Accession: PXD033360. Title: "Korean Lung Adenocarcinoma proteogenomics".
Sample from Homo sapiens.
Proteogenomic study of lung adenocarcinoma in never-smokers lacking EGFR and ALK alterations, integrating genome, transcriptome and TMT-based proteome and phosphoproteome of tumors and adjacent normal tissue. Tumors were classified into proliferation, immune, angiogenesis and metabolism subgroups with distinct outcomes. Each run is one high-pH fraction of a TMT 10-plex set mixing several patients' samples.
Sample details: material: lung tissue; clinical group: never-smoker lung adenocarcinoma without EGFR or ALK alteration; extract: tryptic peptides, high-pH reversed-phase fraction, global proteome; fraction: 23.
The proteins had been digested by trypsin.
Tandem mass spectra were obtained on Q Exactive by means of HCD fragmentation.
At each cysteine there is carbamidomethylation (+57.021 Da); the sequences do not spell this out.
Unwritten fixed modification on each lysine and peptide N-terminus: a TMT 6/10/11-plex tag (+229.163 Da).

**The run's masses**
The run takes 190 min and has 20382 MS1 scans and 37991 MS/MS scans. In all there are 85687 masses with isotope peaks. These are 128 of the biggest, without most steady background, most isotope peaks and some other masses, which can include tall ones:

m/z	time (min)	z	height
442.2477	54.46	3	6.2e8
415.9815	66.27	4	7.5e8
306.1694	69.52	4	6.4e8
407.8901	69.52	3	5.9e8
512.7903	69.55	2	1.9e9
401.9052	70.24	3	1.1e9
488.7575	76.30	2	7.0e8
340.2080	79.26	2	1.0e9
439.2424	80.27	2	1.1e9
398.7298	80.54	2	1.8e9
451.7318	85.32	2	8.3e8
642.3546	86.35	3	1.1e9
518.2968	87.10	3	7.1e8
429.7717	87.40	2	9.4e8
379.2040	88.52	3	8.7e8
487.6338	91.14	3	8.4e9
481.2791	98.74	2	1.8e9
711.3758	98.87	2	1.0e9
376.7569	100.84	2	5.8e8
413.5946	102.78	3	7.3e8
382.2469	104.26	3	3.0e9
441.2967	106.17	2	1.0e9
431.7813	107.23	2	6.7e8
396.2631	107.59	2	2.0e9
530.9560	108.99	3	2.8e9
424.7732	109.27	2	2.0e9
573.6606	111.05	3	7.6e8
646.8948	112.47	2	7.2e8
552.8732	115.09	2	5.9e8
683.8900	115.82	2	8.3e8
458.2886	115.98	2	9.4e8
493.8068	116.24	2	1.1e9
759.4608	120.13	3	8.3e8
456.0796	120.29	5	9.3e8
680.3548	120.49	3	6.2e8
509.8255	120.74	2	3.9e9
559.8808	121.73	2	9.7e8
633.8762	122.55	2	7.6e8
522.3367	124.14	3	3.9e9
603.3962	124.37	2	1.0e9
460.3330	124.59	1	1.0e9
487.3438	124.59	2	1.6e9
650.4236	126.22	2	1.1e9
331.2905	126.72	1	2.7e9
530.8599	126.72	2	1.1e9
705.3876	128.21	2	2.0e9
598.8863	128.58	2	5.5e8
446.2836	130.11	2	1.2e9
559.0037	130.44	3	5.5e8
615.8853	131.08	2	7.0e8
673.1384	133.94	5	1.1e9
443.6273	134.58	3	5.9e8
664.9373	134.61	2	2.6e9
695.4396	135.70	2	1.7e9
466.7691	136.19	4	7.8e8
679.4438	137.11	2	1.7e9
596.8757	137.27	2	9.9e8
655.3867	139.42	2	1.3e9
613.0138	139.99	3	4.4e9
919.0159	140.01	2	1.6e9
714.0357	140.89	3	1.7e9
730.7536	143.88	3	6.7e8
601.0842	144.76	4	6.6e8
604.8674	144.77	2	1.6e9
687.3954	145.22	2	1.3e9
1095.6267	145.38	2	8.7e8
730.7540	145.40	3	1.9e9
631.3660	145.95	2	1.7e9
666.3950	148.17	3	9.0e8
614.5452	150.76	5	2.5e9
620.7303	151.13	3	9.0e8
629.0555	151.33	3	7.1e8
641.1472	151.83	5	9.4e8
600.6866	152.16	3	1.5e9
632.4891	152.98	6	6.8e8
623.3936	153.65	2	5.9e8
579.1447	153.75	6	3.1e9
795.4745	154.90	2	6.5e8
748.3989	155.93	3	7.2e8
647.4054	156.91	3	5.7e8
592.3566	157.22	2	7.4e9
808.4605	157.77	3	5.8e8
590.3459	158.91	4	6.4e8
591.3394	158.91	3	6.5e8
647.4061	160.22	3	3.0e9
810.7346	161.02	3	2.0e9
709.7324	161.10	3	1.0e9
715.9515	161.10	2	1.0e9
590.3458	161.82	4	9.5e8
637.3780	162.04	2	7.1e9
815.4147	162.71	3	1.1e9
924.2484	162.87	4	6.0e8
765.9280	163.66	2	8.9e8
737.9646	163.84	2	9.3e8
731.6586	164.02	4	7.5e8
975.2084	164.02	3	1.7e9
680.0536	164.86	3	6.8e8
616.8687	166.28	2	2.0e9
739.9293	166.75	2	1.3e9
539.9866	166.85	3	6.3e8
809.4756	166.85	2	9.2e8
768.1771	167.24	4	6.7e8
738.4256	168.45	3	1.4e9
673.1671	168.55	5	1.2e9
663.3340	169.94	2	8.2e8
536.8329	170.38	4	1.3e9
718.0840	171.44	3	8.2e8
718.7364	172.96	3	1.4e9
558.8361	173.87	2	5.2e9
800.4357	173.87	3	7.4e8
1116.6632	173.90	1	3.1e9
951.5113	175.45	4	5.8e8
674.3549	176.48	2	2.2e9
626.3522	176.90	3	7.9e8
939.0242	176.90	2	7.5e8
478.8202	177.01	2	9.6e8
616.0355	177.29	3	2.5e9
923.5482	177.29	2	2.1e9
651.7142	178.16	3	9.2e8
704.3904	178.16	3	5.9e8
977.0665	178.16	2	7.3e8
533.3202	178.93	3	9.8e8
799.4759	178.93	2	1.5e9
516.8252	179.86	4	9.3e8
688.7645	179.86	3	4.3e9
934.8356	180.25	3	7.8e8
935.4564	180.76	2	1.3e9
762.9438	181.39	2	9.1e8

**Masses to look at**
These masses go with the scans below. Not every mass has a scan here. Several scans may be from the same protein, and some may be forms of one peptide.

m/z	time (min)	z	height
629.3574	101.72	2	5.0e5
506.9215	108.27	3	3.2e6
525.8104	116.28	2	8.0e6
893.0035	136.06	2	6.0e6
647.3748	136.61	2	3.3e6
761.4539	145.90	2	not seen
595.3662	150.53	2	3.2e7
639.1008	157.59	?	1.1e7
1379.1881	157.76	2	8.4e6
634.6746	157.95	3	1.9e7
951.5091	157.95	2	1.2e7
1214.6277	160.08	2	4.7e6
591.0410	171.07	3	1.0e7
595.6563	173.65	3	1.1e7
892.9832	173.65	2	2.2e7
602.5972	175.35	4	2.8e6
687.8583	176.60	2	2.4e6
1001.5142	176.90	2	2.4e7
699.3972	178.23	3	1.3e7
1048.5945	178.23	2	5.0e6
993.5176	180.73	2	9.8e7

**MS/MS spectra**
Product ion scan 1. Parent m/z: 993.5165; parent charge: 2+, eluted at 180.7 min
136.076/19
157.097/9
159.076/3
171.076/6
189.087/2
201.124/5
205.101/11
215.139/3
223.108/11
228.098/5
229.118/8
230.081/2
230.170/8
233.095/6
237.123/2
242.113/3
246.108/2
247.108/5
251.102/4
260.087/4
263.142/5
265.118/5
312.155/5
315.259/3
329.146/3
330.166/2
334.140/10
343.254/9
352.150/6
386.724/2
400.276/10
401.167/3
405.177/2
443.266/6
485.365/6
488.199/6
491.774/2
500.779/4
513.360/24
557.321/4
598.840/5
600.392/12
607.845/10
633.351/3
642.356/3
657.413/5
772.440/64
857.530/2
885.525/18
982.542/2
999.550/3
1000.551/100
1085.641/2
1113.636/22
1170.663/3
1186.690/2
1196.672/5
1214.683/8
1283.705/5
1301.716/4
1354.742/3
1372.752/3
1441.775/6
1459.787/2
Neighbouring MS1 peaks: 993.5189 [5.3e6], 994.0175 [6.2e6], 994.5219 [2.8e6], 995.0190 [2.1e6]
Putative peptide: LGISGDIDLTSASYTMI
Reliability: secure, 99%
Source protein: Galectin-3 (LGALS3, P17931)
Marked peaks: imm Y at 136.08 | internal SA at 159.08 | internal TS-H2O at 171.08 | internal TS at 189.09 | internal IS at 201.12 | internal TM-CO at 205.10 | internal LT at 215.14 | internal SY-CO at 223.11 | internal SAS-H2O at 228.10 | internal DI at 229.12 | whole tag at 230.17 | internal TM at 233.10 | internal YT-CO at 237.12 | internal SAS at 246.11 | internal YT-H2O at 247.11 | internal SY at 251.10 | internal SGD at 260.09 | y2+ at 263.14 | internal YT at 265.12 | internal DLT-H2O at 312.16 | a1+ at 315.26 | internal DLT at 330.17 | internal SYT-H2O at 334.14 | b1+ at 343.25 | internal SYT at 352.15 | b2+ at 400.28 | internal GDID at 401.17 | a3+ at 485.37 | b3+ at 513.36 | b4+ at 600.39 | b5+ at 657.41 | b6+ at 772.44 | a7+ at 857.53 | b7+ at 885.53 | b8-H2O+ at 982.54 | b8+ at 1000.55 | a9+ at 1085.64 | b9+ at 1113.64 | a10+ at 1186.69 | b10-H2O+ at 1196.67 | b10+ at 1214.68 | b11-H2O+ at 1283.71 | b11+ at 1301.72 | b12-H2O+ at 1354.74 | b12+ at 1372.75 | b13-H2O+ at 1441.78 | b13+ at 1459.79

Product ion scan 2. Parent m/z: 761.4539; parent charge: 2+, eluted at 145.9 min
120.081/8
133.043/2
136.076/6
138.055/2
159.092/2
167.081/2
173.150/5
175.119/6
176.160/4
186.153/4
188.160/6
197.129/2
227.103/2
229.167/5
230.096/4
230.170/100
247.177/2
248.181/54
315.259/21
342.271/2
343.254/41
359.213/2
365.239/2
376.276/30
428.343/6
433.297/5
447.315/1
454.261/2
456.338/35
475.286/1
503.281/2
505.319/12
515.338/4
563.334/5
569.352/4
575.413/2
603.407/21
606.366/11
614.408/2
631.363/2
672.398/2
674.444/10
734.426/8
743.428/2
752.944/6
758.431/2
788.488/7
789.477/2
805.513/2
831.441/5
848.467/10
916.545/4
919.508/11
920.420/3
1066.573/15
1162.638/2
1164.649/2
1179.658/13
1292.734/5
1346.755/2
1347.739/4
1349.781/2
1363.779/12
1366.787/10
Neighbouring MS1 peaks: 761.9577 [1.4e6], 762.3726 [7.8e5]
Putative peptide: LLFANQTEK
Reliability: secure, 99%
Source protein: NADH-cytochrome b5 reductase 3 (CYB5R3, P00387) (or a close relative)
Marked peaks: imm F at 120.08 | whole tag at 230.17 | a1+ at 315.26 | b1+ at 343.25 | y1+ at 376.28 | a2+ at 428.34 | b2+ at 456.34 | y2+ at 505.32 | a3+ at 575.41 | b3+ at 603.41 | y3+ at 606.37 | b4+ at 674.44 | y4+ at 734.43 | p-NH3++ at 752.94 | b5+ at 788.49 | y5-NH3+ at 831.44 | y5+ at 848.47 | b6+ at 916.55 | y6+ at 919.51 | y7+ at 1066.57 | y8-NH3+ at 1162.64 | y8+ at 1179.66

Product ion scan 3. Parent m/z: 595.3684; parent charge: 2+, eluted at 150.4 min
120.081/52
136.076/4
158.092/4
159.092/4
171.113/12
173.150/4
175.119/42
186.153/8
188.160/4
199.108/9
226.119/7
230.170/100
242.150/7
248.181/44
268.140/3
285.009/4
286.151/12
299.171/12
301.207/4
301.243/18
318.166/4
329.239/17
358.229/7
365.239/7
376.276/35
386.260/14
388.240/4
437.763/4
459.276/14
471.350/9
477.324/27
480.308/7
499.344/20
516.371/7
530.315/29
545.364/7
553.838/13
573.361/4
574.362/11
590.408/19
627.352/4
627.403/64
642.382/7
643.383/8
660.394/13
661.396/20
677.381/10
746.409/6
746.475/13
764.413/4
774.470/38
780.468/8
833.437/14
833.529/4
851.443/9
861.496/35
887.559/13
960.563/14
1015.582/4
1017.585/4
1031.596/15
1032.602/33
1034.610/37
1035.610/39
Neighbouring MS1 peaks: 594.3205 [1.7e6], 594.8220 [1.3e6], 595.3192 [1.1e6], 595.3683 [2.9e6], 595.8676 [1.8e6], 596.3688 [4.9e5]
Putative peptide: VGLQFLQR
Reliability: secure, 99%
Source protein: Sterol 26-hydroxylase, mitochondrial (CYP27A1, Q02318)
Marked peaks: imm F at 120.08 | y1-NH3+ at 158.09 | y1+ at 175.12 | whole tag at 230.17 | y2-NH3+ at 286.15 | internal GLQ at 299.17 | a1+ at 301.24 | b1+ at 329.24 | b2+ at 386.26 | a3+ at 471.35 | b3+ at 499.34 | b4+ at 627.40 | a5+ at 746.48 | b5+ at 774.47 | y7+ at 861.50 | b6+ at 887.56

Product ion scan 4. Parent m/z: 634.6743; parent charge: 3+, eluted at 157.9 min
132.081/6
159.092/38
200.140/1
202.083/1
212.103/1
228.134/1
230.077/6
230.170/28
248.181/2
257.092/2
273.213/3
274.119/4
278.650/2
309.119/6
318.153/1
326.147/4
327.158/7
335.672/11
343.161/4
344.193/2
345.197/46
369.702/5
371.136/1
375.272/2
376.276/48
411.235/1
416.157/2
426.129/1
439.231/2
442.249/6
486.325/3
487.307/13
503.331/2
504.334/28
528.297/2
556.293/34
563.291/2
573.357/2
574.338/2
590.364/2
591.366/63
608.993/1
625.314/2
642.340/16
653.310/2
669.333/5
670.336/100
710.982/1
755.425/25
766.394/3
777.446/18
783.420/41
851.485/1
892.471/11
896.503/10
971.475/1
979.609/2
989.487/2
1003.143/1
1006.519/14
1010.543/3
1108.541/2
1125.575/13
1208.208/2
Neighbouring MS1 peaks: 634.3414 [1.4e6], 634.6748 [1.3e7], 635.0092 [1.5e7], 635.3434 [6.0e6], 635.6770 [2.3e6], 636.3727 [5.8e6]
Putative peptide: DPNNLLNDWSQK
Reliability: secure, 99%
Source protein: 26S proteasome non-ATPase regulatory subunit 12 (PSMD12, O00232)
Marked peaks: imm W at 159.09 | internal NL-CO at 200.14 | internal ND-CO at 202.08 | internal PN at 212.10 | internal NL at 228.13 | internal ND at 230.08 | whole tag at 230.17 | internal WS at 274.12 | internal PNN at 326.15 | internal LND at 343.16 | b1+ at 345.20 | y1+ at 376.28 | internal NDW at 416.16 | internal PNNL at 439.23 | b2+ at 442.25 | y2-H2O+ at 486.33 | y2-NH3+ at 487.31 | y2+ at 504.33 | a3+ at 528.30 | b3+ at 556.29 | y3-H2O+ at 573.36 | y3-NH3+ at 574.34 | y3+ at 591.37 | a4+ at 642.34 | b4-NH3+ at 653.31 | b4+ at 670.34 | a5+ at 755.43 | b5-NH3+ at 766.39 | y4+ at 777.45 | b5+ at 783.42 | y5+ at 892.47 | b6+ at 896.50 | y6-NH3+ at 989.49 | y6+ at 1006.52 | b7+ at 1010.54 | b8-NH3+ at 1108.54 | b8+ at 1125.58

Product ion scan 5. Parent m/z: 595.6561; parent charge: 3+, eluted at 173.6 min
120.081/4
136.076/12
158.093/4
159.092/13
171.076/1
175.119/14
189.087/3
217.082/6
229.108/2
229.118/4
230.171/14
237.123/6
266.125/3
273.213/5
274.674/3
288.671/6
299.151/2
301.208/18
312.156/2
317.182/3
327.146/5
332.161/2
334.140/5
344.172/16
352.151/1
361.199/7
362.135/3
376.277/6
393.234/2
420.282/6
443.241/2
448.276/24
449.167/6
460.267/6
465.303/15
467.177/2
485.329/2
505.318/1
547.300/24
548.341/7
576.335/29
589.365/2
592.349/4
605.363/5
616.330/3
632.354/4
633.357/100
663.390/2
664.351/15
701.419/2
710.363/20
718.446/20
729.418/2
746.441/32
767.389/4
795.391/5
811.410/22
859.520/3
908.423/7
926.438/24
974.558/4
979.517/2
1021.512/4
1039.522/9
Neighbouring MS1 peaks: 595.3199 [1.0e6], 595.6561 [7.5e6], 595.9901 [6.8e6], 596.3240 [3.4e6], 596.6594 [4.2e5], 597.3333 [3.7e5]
Putative peptide: AFQGLLDTYSVWR
Reliability: secure, 99%
Source protein: Nicotinate phosphoribosyltransferase (NAPRT, Q6XQN6)
Marked peaks: imm F at 120.08 | imm Y at 136.08 | y1-NH3+ at 158.09 | imm W at 159.09 | y1+ at 175.12 | internal DT-CO at 189.09 | internal DT at 217.08 | internal LD at 229.12 | whole tag at 230.17 | a1+ at 273.21 | b1+ at 301.21 | internal TYS-H2O at 334.14 | y2-NH3+ at 344.17 | internal TYS at 352.15 | y2+ at 361.20 | a2+ at 420.28 | y3-NH3+ at 443.24 | b2+ at 448.28 | y3+ at 460.27 | internal DTYS at 467.18 | y4+ at 547.30 | a3+ at 548.34 | b3+ at 576.34 | a4+ at 605.36 | b4-NH3+ at 616.33 | b4+ at 633.36 | y5+ at 710.36 | a5+ at 718.45 | b5-NH3+ at 729.42 | b5+ at 746.44 | y6+ at 811.41 | b6+ at 859.52 | y7-H2O+ at 908.42 | y7+ at 926.44 | b7+ at 974.56 | y8-H2O+ at 1021.51 | y8+ at 1039.52

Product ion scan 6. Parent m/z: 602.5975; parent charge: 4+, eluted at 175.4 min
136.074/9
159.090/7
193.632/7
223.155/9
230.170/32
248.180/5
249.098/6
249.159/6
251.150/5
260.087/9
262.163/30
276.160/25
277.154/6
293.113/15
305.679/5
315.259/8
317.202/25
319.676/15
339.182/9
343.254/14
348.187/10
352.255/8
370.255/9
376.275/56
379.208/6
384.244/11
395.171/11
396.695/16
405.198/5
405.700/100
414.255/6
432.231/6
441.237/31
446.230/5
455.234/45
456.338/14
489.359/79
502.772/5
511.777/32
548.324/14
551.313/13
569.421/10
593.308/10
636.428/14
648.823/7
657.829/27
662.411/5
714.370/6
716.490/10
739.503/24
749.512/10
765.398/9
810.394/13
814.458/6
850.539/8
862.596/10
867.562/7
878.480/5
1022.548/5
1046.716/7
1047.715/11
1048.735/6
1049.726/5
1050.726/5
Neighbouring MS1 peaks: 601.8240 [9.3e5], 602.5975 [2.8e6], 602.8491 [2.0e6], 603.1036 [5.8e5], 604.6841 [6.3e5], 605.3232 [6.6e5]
Putative peptide: SPHSGDVLYELLQHILK
Reliability: secure, 99%
Source protein: Transcription factor ETV6 (ETV6, P41212)
Marked peaks: imm Y at 136.07 | internal HI-CO at 223.16 | whole tag at 230.17 | internal LY-CO at 249.16 | internal HI at 251.15 | internal SGD at 260.09 | b3++ at 276.16 | internal LY at 277.15 | internal YE at 293.11 | b1+ at 317.20 | b4++ at 319.68 | b5-H2O++ at 339.18 | b5++ at 348.19 | y4++ at 370.26 | y1+ at 376.28 | internal LQH at 379.21 | b6-H2O++ at 396.70 | b6++ at 405.70 | b2+ at 414.26 | b7-H2O++ at 446.23 | b7++ at 455.23 | y2+ at 489.36 | b8-H2O++ at 502.77 | b8++ at 511.78 | b3+ at 551.31 | b9++ at 593.31 | b10-H2O++ at 648.82 | b10++ at 657.83 | b11++ at 714.37 | y4+ at 739.50 | b6+ at 810.39 | y5-NH3+ at 850.54 | y5+ at 867.56 | b8+ at 1022.55

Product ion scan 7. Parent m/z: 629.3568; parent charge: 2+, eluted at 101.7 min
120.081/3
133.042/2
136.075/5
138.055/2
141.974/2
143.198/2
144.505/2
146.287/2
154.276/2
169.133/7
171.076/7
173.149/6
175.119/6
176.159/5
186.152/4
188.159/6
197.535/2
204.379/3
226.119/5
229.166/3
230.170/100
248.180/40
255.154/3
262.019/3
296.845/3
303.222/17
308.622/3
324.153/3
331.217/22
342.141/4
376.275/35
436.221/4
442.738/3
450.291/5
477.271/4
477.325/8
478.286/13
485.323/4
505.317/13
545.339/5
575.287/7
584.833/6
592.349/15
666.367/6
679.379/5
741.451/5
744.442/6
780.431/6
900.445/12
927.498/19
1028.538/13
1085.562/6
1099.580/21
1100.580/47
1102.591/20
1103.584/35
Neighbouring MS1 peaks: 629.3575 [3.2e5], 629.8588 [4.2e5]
Putative peptide: TFTSSEK
Reliability: secure, 99%
Source protein: SLAIN motif-containing protein 1 (SLAIN1, Q8ND83)
Marked peaks: imm F at 120.08 | whole tag at 230.17 | a1+ at 303.22 | b1+ at 331.22 | y1+ at 376.28 | a2+ at 450.29 | b2+ at 478.29 | y2+ at 505.32 | y3+ at 592.35 | b4+ at 666.37 | y4+ at 679.38 | y5+ at 780.43 | y6+ at 927.50

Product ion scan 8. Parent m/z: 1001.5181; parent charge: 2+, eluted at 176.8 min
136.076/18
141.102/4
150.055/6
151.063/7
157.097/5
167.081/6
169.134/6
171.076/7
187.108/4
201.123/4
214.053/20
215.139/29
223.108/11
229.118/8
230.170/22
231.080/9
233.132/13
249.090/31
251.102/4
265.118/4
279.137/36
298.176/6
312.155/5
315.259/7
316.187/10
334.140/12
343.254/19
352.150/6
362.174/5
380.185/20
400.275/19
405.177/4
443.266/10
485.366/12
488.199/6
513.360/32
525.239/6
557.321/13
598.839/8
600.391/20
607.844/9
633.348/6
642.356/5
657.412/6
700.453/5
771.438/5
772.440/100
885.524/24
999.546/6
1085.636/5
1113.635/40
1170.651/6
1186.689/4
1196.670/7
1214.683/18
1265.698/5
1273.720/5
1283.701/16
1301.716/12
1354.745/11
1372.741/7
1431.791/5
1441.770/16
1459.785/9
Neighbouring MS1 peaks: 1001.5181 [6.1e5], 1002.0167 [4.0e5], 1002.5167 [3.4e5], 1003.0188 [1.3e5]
Compared with scan 1, the neutral mass is about 16.00 Da heavier. The peaks in common include that scan's b5+, b6+, b7+, b9+, b10+, b11+, b12+ and b13+. Moved by the same mass: scan 1's y2+ to 279.14.
Putative peptide: LGISGDIDLTSASYTM(+15.99)I
Reliability: secure, 99%
Source protein: Galectin-3 (LGALS3, P17931)
Marked peaks: imm Y at 136.08 | internal IS at 201.12 | y2-CH4SO+ at 215.14 | internal SY-CO at 223.11 | internal DI at 229.12 | whole tag at 230.17 | internal TM(+15.99)-H2O at 231.08 | internal TM(+15.99) at 249.09 | internal SY at 251.10 | internal YT at 265.12 | y2+ at 279.14 | a1+ at 315.26 | y3-CH4SO+ at 316.19 | internal SYT-H2O at 334.14 | b1+ at 343.25 | internal SYT at 352.15 | y3-H2O+ at 362.17 | y3+ at 380.19 | b2+ at 400.28 | a3+ at 485.37 | b3+ at 513.36 | y4-H2O+ at 525.24 | b4+ at 600.39 | b5+ at 657.41 | b6+ at 772.44 | b7+ at 885.52 | a9+ at 1085.64 | b9+ at 1113.64 | a10+ at 1186.69 | b10-H2O+ at 1196.67 | b10+ at 1214.68 | a11+ at 1273.72 | b11-H2O+ at 1283.70 | b11+ at 1301.72 | b12-H2O+ at 1354.75 | b12+ at 1372.74 | a13+ at 1431.79 | b13-H2O+ at 1441.77 | b13+ at 1459.79

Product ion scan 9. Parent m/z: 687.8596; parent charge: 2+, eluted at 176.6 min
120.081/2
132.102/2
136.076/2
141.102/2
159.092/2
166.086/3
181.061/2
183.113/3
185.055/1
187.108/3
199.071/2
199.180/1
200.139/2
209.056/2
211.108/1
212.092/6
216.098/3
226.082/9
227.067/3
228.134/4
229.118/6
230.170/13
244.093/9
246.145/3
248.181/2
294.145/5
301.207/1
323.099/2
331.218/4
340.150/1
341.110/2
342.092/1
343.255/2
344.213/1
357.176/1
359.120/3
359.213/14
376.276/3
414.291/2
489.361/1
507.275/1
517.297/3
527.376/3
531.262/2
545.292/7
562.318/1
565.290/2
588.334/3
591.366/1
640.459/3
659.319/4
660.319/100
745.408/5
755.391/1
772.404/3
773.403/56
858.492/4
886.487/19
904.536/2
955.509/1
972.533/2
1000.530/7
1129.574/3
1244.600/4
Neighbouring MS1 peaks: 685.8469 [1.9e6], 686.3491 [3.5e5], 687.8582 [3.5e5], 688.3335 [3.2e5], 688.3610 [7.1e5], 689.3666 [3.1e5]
Putative peptide: EWDLLNENI
Reliability: secure, 99%
Source protein: 26S proteasome non-ATPase regulatory subunit 12 (PSMD12, O00232)
Marked peaks: y1+ at 132.10 | imm W at 159.09 | internal NE-CO at 216.10 | internal NE-H2O at 226.08 | y2-H2O+ at 228.13 | y2-NH3+ at 229.12 | whole tag at 230.17 | internal NE at 244.09 | y2+ at 246.15 | a1+ at 331.22 | y3-H2O+ at 357.18 | b1+ at 359.21 | a2+ at 517.30 | b2+ at 545.29 | b3+ at 660.32 | a4+ at 745.41 | b4-H2O+ at 755.39 | b4+ at 773.40 | a5+ at 858.49 | b5+ at 886.49 | a6+ at 972.53 | b6+ at 1000.53 | b7+ at 1129.57

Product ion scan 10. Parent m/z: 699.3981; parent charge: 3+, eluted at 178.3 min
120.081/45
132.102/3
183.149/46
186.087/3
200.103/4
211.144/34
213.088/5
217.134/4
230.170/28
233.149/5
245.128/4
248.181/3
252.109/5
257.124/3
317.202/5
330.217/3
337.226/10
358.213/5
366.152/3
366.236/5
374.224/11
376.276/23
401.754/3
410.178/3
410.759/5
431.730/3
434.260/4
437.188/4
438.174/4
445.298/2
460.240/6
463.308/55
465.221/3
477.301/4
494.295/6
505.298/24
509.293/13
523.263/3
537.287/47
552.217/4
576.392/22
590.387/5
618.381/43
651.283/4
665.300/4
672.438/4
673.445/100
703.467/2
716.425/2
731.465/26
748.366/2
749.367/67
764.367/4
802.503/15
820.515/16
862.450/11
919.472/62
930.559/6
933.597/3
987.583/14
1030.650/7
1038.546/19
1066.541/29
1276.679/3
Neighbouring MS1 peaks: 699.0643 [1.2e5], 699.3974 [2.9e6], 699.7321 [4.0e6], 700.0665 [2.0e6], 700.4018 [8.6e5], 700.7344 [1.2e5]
Putative peptide: SGYPDIGFPLFPLSK
Reliability: secure, 99%
Source protein: (E3-independent) E2 ubiquitin-conjugating enzyme (UBE2O, Q9C0C9)
Marked peaks: imm F at 120.08 | internal PL-CO at 183.15 | internal PL at 211.14 | internal PD at 213.09 | internal FP-CO at 217.13 | whole tag at 230.17 | internal FP at 245.13 | b1+ at 317.20 | y4++ at 337.23 | internal FPL at 358.21 | b2+ at 374.22 | y1+ at 376.28 | y5-H2O++ at 401.75 | y5++ at 410.76 | y2-H2O+ at 445.30 | y2+ at 463.31 | a3+ at 509.29 | b3+ at 537.29 | y3+ at 576.39 | y4+ at 673.45 | b5+ at 749.37 | y5-H2O+ at 802.50 | y5+ at 820.52 | b6+ at 862.45 | b7+ at 919.47 | y6+ at 933.60 | y7+ at 1030.65 | a8+ at 1038.55 | b8+ at 1066.54 | b10+ at 1276.68

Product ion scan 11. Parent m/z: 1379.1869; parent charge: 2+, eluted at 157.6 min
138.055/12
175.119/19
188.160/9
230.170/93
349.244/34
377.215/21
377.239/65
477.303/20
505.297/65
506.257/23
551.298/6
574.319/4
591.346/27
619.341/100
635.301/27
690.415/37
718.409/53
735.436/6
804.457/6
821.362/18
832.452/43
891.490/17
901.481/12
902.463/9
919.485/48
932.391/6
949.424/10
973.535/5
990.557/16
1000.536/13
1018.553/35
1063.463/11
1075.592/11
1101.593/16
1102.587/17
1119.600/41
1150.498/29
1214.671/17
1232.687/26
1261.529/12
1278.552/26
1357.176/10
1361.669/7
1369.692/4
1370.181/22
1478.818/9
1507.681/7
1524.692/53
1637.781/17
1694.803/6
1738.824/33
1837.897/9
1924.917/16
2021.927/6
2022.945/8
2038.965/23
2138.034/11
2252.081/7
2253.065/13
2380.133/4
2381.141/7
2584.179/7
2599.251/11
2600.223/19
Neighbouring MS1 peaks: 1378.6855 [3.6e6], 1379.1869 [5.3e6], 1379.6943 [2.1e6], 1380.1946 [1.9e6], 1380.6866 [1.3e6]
Putative peptide: FQNVNSVTIFVQSNQGEEETTR selected as M+1
Reliability: secure, 99%
Source protein: Thioredoxin-like protein 1 (TXNL1, O43396)
Marked peaks: y1+ at 175.12 | whole tag at 230.17 | a1+ at 349.24 | y3+ at 377.22 | b1+ at 377.24 | a2+ at 477.30 | b2+ at 505.30 | y4+ at 506.26 | a3+ at 591.35 | b3+ at 619.34 | y5+ at 635.30 | a4+ at 690.42 | b4+ at 718.41 | a5+ at 804.46 | y7+ at 821.36 | b5+ at 832.45 | a6+ at 891.49 | b6-H2O+ at 901.48 | b6-NH3+ at 902.46 | b6+ at 919.49 | y8-NH3+ at 932.39 | y8+ at 949.42 | a7+ at 990.56 | b7-H2O+ at 1000.54 | b7+ at 1018.55 | y9+ at 1063.46 | b8-H2O+ at 1101.59 | b8+ at 1119.60 | y10+ at 1150.50 | b9-H2O+ at 1214.67 | b9+ at 1232.69 | y11-NH3+ at 1261.53 | y11+ at 1278.55 | p-H2O++ at 1369.69 | p-NH3++ at 1370.18 | b11+ at 1478.82 | y13+ at 1524.69 | y14+ at 1637.78 | y15+ at 1738.82 | y16+ at 1837.90 | y17+ at 1924.92 | y18-NH3+ at 2021.93 | y18-NH3+ isotope at 2022.95 | y18+ at 2038.97 | y19+ at 2138.03 | y20+ at 2252.08 | y20+ isotope at 2253.07

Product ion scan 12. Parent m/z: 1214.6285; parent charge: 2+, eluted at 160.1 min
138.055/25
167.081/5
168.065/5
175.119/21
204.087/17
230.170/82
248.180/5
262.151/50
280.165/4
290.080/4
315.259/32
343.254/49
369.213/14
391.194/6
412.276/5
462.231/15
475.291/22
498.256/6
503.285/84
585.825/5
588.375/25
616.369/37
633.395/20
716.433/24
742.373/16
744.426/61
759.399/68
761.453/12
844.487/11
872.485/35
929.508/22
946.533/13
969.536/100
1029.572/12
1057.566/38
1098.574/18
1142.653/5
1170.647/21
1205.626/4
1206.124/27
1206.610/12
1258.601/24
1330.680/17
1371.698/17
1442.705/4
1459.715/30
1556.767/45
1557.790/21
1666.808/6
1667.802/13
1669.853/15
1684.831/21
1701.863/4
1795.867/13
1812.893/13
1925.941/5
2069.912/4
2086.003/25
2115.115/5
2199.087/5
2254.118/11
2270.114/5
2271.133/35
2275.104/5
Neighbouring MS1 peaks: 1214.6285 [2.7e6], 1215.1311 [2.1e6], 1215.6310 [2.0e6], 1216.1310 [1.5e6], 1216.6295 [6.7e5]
Putative peptide: LCLQQGQLCEPLPSLAESR
Reliability: secure, 99%
Source protein: Nicotinate phosphoribosyltransferase (NAPRT, Q6XQN6)
Marked peaks: y1+ at 175.12 | whole tag at 230.17 | y2+ at 262.15 | internal CE at 290.08 | a1+ at 315.26 | b1+ at 343.25 | internal PSLA at 369.21 | y3+ at 391.19 | y4+ at 462.23 | a2+ at 475.29 | internal PSLAE at 498.26 | b2+ at 503.29 | a3+ at 588.38 | b3+ at 616.37 | a4+ at 716.43 | y7-NH3+ at 742.37 | b4+ at 744.43 | y7+ at 759.40 | a5+ at 844.49 | b5+ at 872.49 | b6+ at 929.51 | y9+ at 969.54 | a7+ at 1029.57 | b7+ at 1057.57 | y10+ at 1098.57 | a8+ at 1142.65 | b8+ at 1170.65 | p-H2O++ at 1205.63 | p-NH3++ at 1206.12 | y11+ at 1258.60 | b9+ at 1330.68 | y12+ at 1371.70 | b10-NH3+ at 1442.71 | b10+ at 1459.72 | b11+ at 1556.77 | y15-H2O+ at 1666.81 | y15-NH3+ at 1667.80 | b12+ at 1669.85 | y15+ at 1684.83 | y16-NH3+ at 1795.87 | y16+ at 1812.89 | y18+ at 2086.00

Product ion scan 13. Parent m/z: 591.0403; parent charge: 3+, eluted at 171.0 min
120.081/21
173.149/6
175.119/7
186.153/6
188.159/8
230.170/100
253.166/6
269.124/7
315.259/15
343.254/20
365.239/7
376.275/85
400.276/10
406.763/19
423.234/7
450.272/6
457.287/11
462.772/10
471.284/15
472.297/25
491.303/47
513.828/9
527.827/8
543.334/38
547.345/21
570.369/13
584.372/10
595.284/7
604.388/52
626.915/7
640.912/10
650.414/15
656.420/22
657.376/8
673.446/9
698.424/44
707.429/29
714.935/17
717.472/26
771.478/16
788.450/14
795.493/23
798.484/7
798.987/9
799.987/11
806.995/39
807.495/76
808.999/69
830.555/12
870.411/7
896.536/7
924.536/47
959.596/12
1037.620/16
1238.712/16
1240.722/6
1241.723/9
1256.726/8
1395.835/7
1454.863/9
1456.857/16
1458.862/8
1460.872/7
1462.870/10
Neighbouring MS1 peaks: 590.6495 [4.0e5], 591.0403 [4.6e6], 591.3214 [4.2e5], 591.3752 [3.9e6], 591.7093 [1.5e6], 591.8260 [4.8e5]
Putative peptide: IEALRELLLDK
Reliability: secure, 99%
Source protein: Exocyst complex component 2 (EXOC2, Q96KP1)
Marked peaks: whole tag at 230.17 | a1+ at 315.26 | b1+ at 343.25 | y1+ at 376.28 | b5++ at 406.76 | b6-NH3++ at 462.77 | b6++ at 471.28 | b2+ at 472.30 | y2+ at 491.30 | b7++ at 527.83 | b3+ at 543.33 | b8++ at 584.37 | y3+ at 604.39 | b9++ at 640.91 | y9++ at 650.41 | b4+ at 656.42 | b10++ at 698.42 | y10++ at 714.94 | y4+ at 717.47 | b5-NH3+ at 795.49 | y5+ at 830.56 | b6-NH3+ at 924.54 | y6+ at 959.60 | b7-NH3+ at 1037.62 | b10+ at 1395.84

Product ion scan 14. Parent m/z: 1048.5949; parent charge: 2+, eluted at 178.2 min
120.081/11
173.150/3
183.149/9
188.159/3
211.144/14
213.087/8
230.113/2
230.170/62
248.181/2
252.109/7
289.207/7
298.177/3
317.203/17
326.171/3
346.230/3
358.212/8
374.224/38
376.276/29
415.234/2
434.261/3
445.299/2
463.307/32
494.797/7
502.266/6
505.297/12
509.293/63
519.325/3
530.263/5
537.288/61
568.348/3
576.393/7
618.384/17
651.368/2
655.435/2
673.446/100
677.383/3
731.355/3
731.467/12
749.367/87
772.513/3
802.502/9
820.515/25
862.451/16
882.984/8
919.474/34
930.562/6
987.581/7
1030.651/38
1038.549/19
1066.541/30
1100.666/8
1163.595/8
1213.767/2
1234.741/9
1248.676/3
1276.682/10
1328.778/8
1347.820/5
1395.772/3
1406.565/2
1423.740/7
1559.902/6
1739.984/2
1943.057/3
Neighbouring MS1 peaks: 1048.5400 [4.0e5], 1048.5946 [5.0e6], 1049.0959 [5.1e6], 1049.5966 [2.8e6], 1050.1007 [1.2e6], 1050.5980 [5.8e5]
Same neutral mass as scan 10, in a different charge state and at about the same time. Shared peaks include that scan's b8+, b10+, y1+, y2+, y3+, y4+, y5+ and y7+.
Putative peptide: SGYPDIGFPLFPLSK
Reliability: secure, 99%
Source protein: (E3-independent) E2 ubiquitin-conjugating enzyme (UBE2O, Q9C0C9)
Marked peaks: imm F at 120.08 | internal PL-CO at 183.15 | internal PL at 211.14 | internal PD at 213.09 | whole tag at 230.17 | a1+ at 289.21 | internal PLS at 298.18 | b1+ at 317.20 | internal PDI at 326.17 | a2+ at 346.23 | internal FPL at 358.21 | b2+ at 374.22 | y1+ at 376.28 | internal IGFP at 415.23 | y2-H2O+ at 445.30 | y2+ at 463.31 | a3+ at 509.29 | internal PDIGF at 530.26 | b3+ at 537.29 | internal PLFPL at 568.35 | y3+ at 576.39 | y4-H2O+ at 655.44 | y4+ at 673.45 | b5-H2O+ at 731.36 | b5+ at 749.37 | y5-H2O+ at 802.50 | y5+ at 820.52 | b6+ at 862.45 | b7+ at 919.47 | y7+ at 1030.65 | a8+ at 1038.55 | b8+ at 1066.54 | b9+ at 1163.60 | y9+ at 1234.74 | b10+ at 1276.68 | y10+ at 1347.82 | b11+ at 1423.74 | y12+ at 1559.90

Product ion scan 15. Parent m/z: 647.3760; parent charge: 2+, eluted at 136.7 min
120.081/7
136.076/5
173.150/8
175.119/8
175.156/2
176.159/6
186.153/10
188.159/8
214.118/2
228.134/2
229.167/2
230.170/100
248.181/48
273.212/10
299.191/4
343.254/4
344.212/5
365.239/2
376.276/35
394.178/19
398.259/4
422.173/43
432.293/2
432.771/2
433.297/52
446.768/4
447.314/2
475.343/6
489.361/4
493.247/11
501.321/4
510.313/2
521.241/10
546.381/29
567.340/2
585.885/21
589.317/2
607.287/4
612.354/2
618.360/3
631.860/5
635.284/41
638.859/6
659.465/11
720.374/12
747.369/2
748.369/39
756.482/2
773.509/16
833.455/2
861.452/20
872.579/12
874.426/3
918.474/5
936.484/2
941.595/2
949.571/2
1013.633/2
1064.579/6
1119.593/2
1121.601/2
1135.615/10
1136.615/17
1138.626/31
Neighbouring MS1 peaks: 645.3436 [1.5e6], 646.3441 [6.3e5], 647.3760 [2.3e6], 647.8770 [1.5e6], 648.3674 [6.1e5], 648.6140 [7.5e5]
Putative peptide: EM(+15.99)ELLGK
Reliability: probable, 90%
Source protein: Autophagy-related protein 16-1 (ATG16L1, Q676U5)
Marked peaks: whole tag at 230.17 | y1+ at 376.28 | y2+ at 433.30 | y3+ at 546.38 | a3+ at 607.29 | b3+ at 635.28 | p-NH3++ at 638.86 | y4+ at 659.47 | a4+ at 720.37 | b4+ at 748.37 | a5+ at 833.46 | b5+ at 861.45 | b6+ at 918.47

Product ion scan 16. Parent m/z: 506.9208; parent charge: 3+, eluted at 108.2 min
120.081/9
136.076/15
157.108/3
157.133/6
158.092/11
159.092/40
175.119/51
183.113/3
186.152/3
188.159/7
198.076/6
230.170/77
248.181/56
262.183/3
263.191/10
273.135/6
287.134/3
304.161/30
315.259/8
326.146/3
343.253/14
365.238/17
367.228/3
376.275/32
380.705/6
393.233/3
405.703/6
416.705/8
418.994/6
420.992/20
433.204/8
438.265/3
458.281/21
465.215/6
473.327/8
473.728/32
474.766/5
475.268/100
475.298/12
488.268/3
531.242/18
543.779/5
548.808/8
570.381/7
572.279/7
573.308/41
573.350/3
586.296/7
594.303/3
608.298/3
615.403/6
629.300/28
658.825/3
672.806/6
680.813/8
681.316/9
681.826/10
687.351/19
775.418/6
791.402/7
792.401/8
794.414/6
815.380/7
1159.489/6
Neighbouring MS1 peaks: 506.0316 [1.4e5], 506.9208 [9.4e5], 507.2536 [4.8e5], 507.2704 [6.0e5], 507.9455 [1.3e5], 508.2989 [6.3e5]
Putative peptide: LDN(+0.98)NWGREER
Reliability: secure, 99%
Source protein: Galectin-3 (LGALS3, P17931)
Marked peaks: y1-H2O+ at 157.11 | y1-NH3+ at 158.09 | imm W at 159.09 | y1+ at 175.12 | whole tag at 230.17 | y2-NH3+ at 287.13 | y2+ at 304.16 | a1+ at 315.26 | b1+ at 343.25 | y6++ at 416.71 | y3+ at 433.20 | b2+ at 458.28 | y7-NH3++ at 465.22 | y7++ at 473.73 | y8++ at 531.24 | b7++ at 543.78 | y4-NH3+ at 572.28 | b3+ at 573.31 | b8++ at 608.30 | y5-NH3+ at 629.30 | b4+ at 687.35 | y6-NH3+ at 815.38

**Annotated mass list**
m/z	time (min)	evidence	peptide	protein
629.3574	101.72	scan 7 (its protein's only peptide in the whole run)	TFTSSEK	SLAIN1 (rests on one peptide)
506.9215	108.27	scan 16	LDN(+0.98)NWGREER	LGALS3
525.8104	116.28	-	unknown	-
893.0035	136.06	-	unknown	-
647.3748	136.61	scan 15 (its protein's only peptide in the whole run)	EM(+15.99)ELLGK	ATG16L1 (rests on one peptide)
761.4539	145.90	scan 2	LLFANQTEK	CYB5R3 (or a close relative)
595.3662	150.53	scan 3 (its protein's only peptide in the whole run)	VGLQFLQR	CYP27A1 (rests on one peptide)
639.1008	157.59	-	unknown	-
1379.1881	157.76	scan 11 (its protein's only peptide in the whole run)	FQNVNSVTIFVQSNQGEEETTR selected as M+1	TXNL1 (rests on one peptide)
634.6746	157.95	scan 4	DPNNLLNDWSQK	PSMD12
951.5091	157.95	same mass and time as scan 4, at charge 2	DPNNLLNDWSQK	PSMD12
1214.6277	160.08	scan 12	LCLQQGQLCEPLPSLAESR	NAPRT
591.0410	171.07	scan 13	IEALRELLLDK	EXOC2
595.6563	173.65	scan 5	AFQGLLDTYSVWR	NAPRT
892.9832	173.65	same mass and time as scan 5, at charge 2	AFQGLLDTYSVWR	NAPRT
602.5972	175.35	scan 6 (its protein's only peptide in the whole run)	SPHSGDVLYELLQHILK	ETV6 (rests on one peptide)
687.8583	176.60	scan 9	EWDLLNENI	PSMD12
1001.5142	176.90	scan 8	LGISGDIDLTSASYTM(+15.99)I	LGALS3
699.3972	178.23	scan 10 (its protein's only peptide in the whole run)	SGYPDIGFPLFPLSK	UBE2O (rests on one peptide)
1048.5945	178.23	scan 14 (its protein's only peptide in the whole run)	SGYPDIGFPLFPLSK	UBE2O (rests on one peptide)
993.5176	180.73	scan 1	LGISGDIDLTSASYTMI	LGALS3

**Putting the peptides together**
- Scans 1, 8 and 16: 2 peptides of Galectin-3 (LGALS3, P17931). These scans cover residues 177-186 and 234-250 of its 250 residues.
- Scans 4 and 9: 2 peptides of 26S proteasome non-ATPase regulatory subunit 12 (PSMD12, O00232). These scans cover residues 79-87 and 420-431 of its 456 residues.
- Scans 5 and 12: 2 peptides of Nicotinate phosphoribosyltransferase (NAPRT, Q6XQN6). These scans cover residues 282-294 and 476-494 of its 538 residues.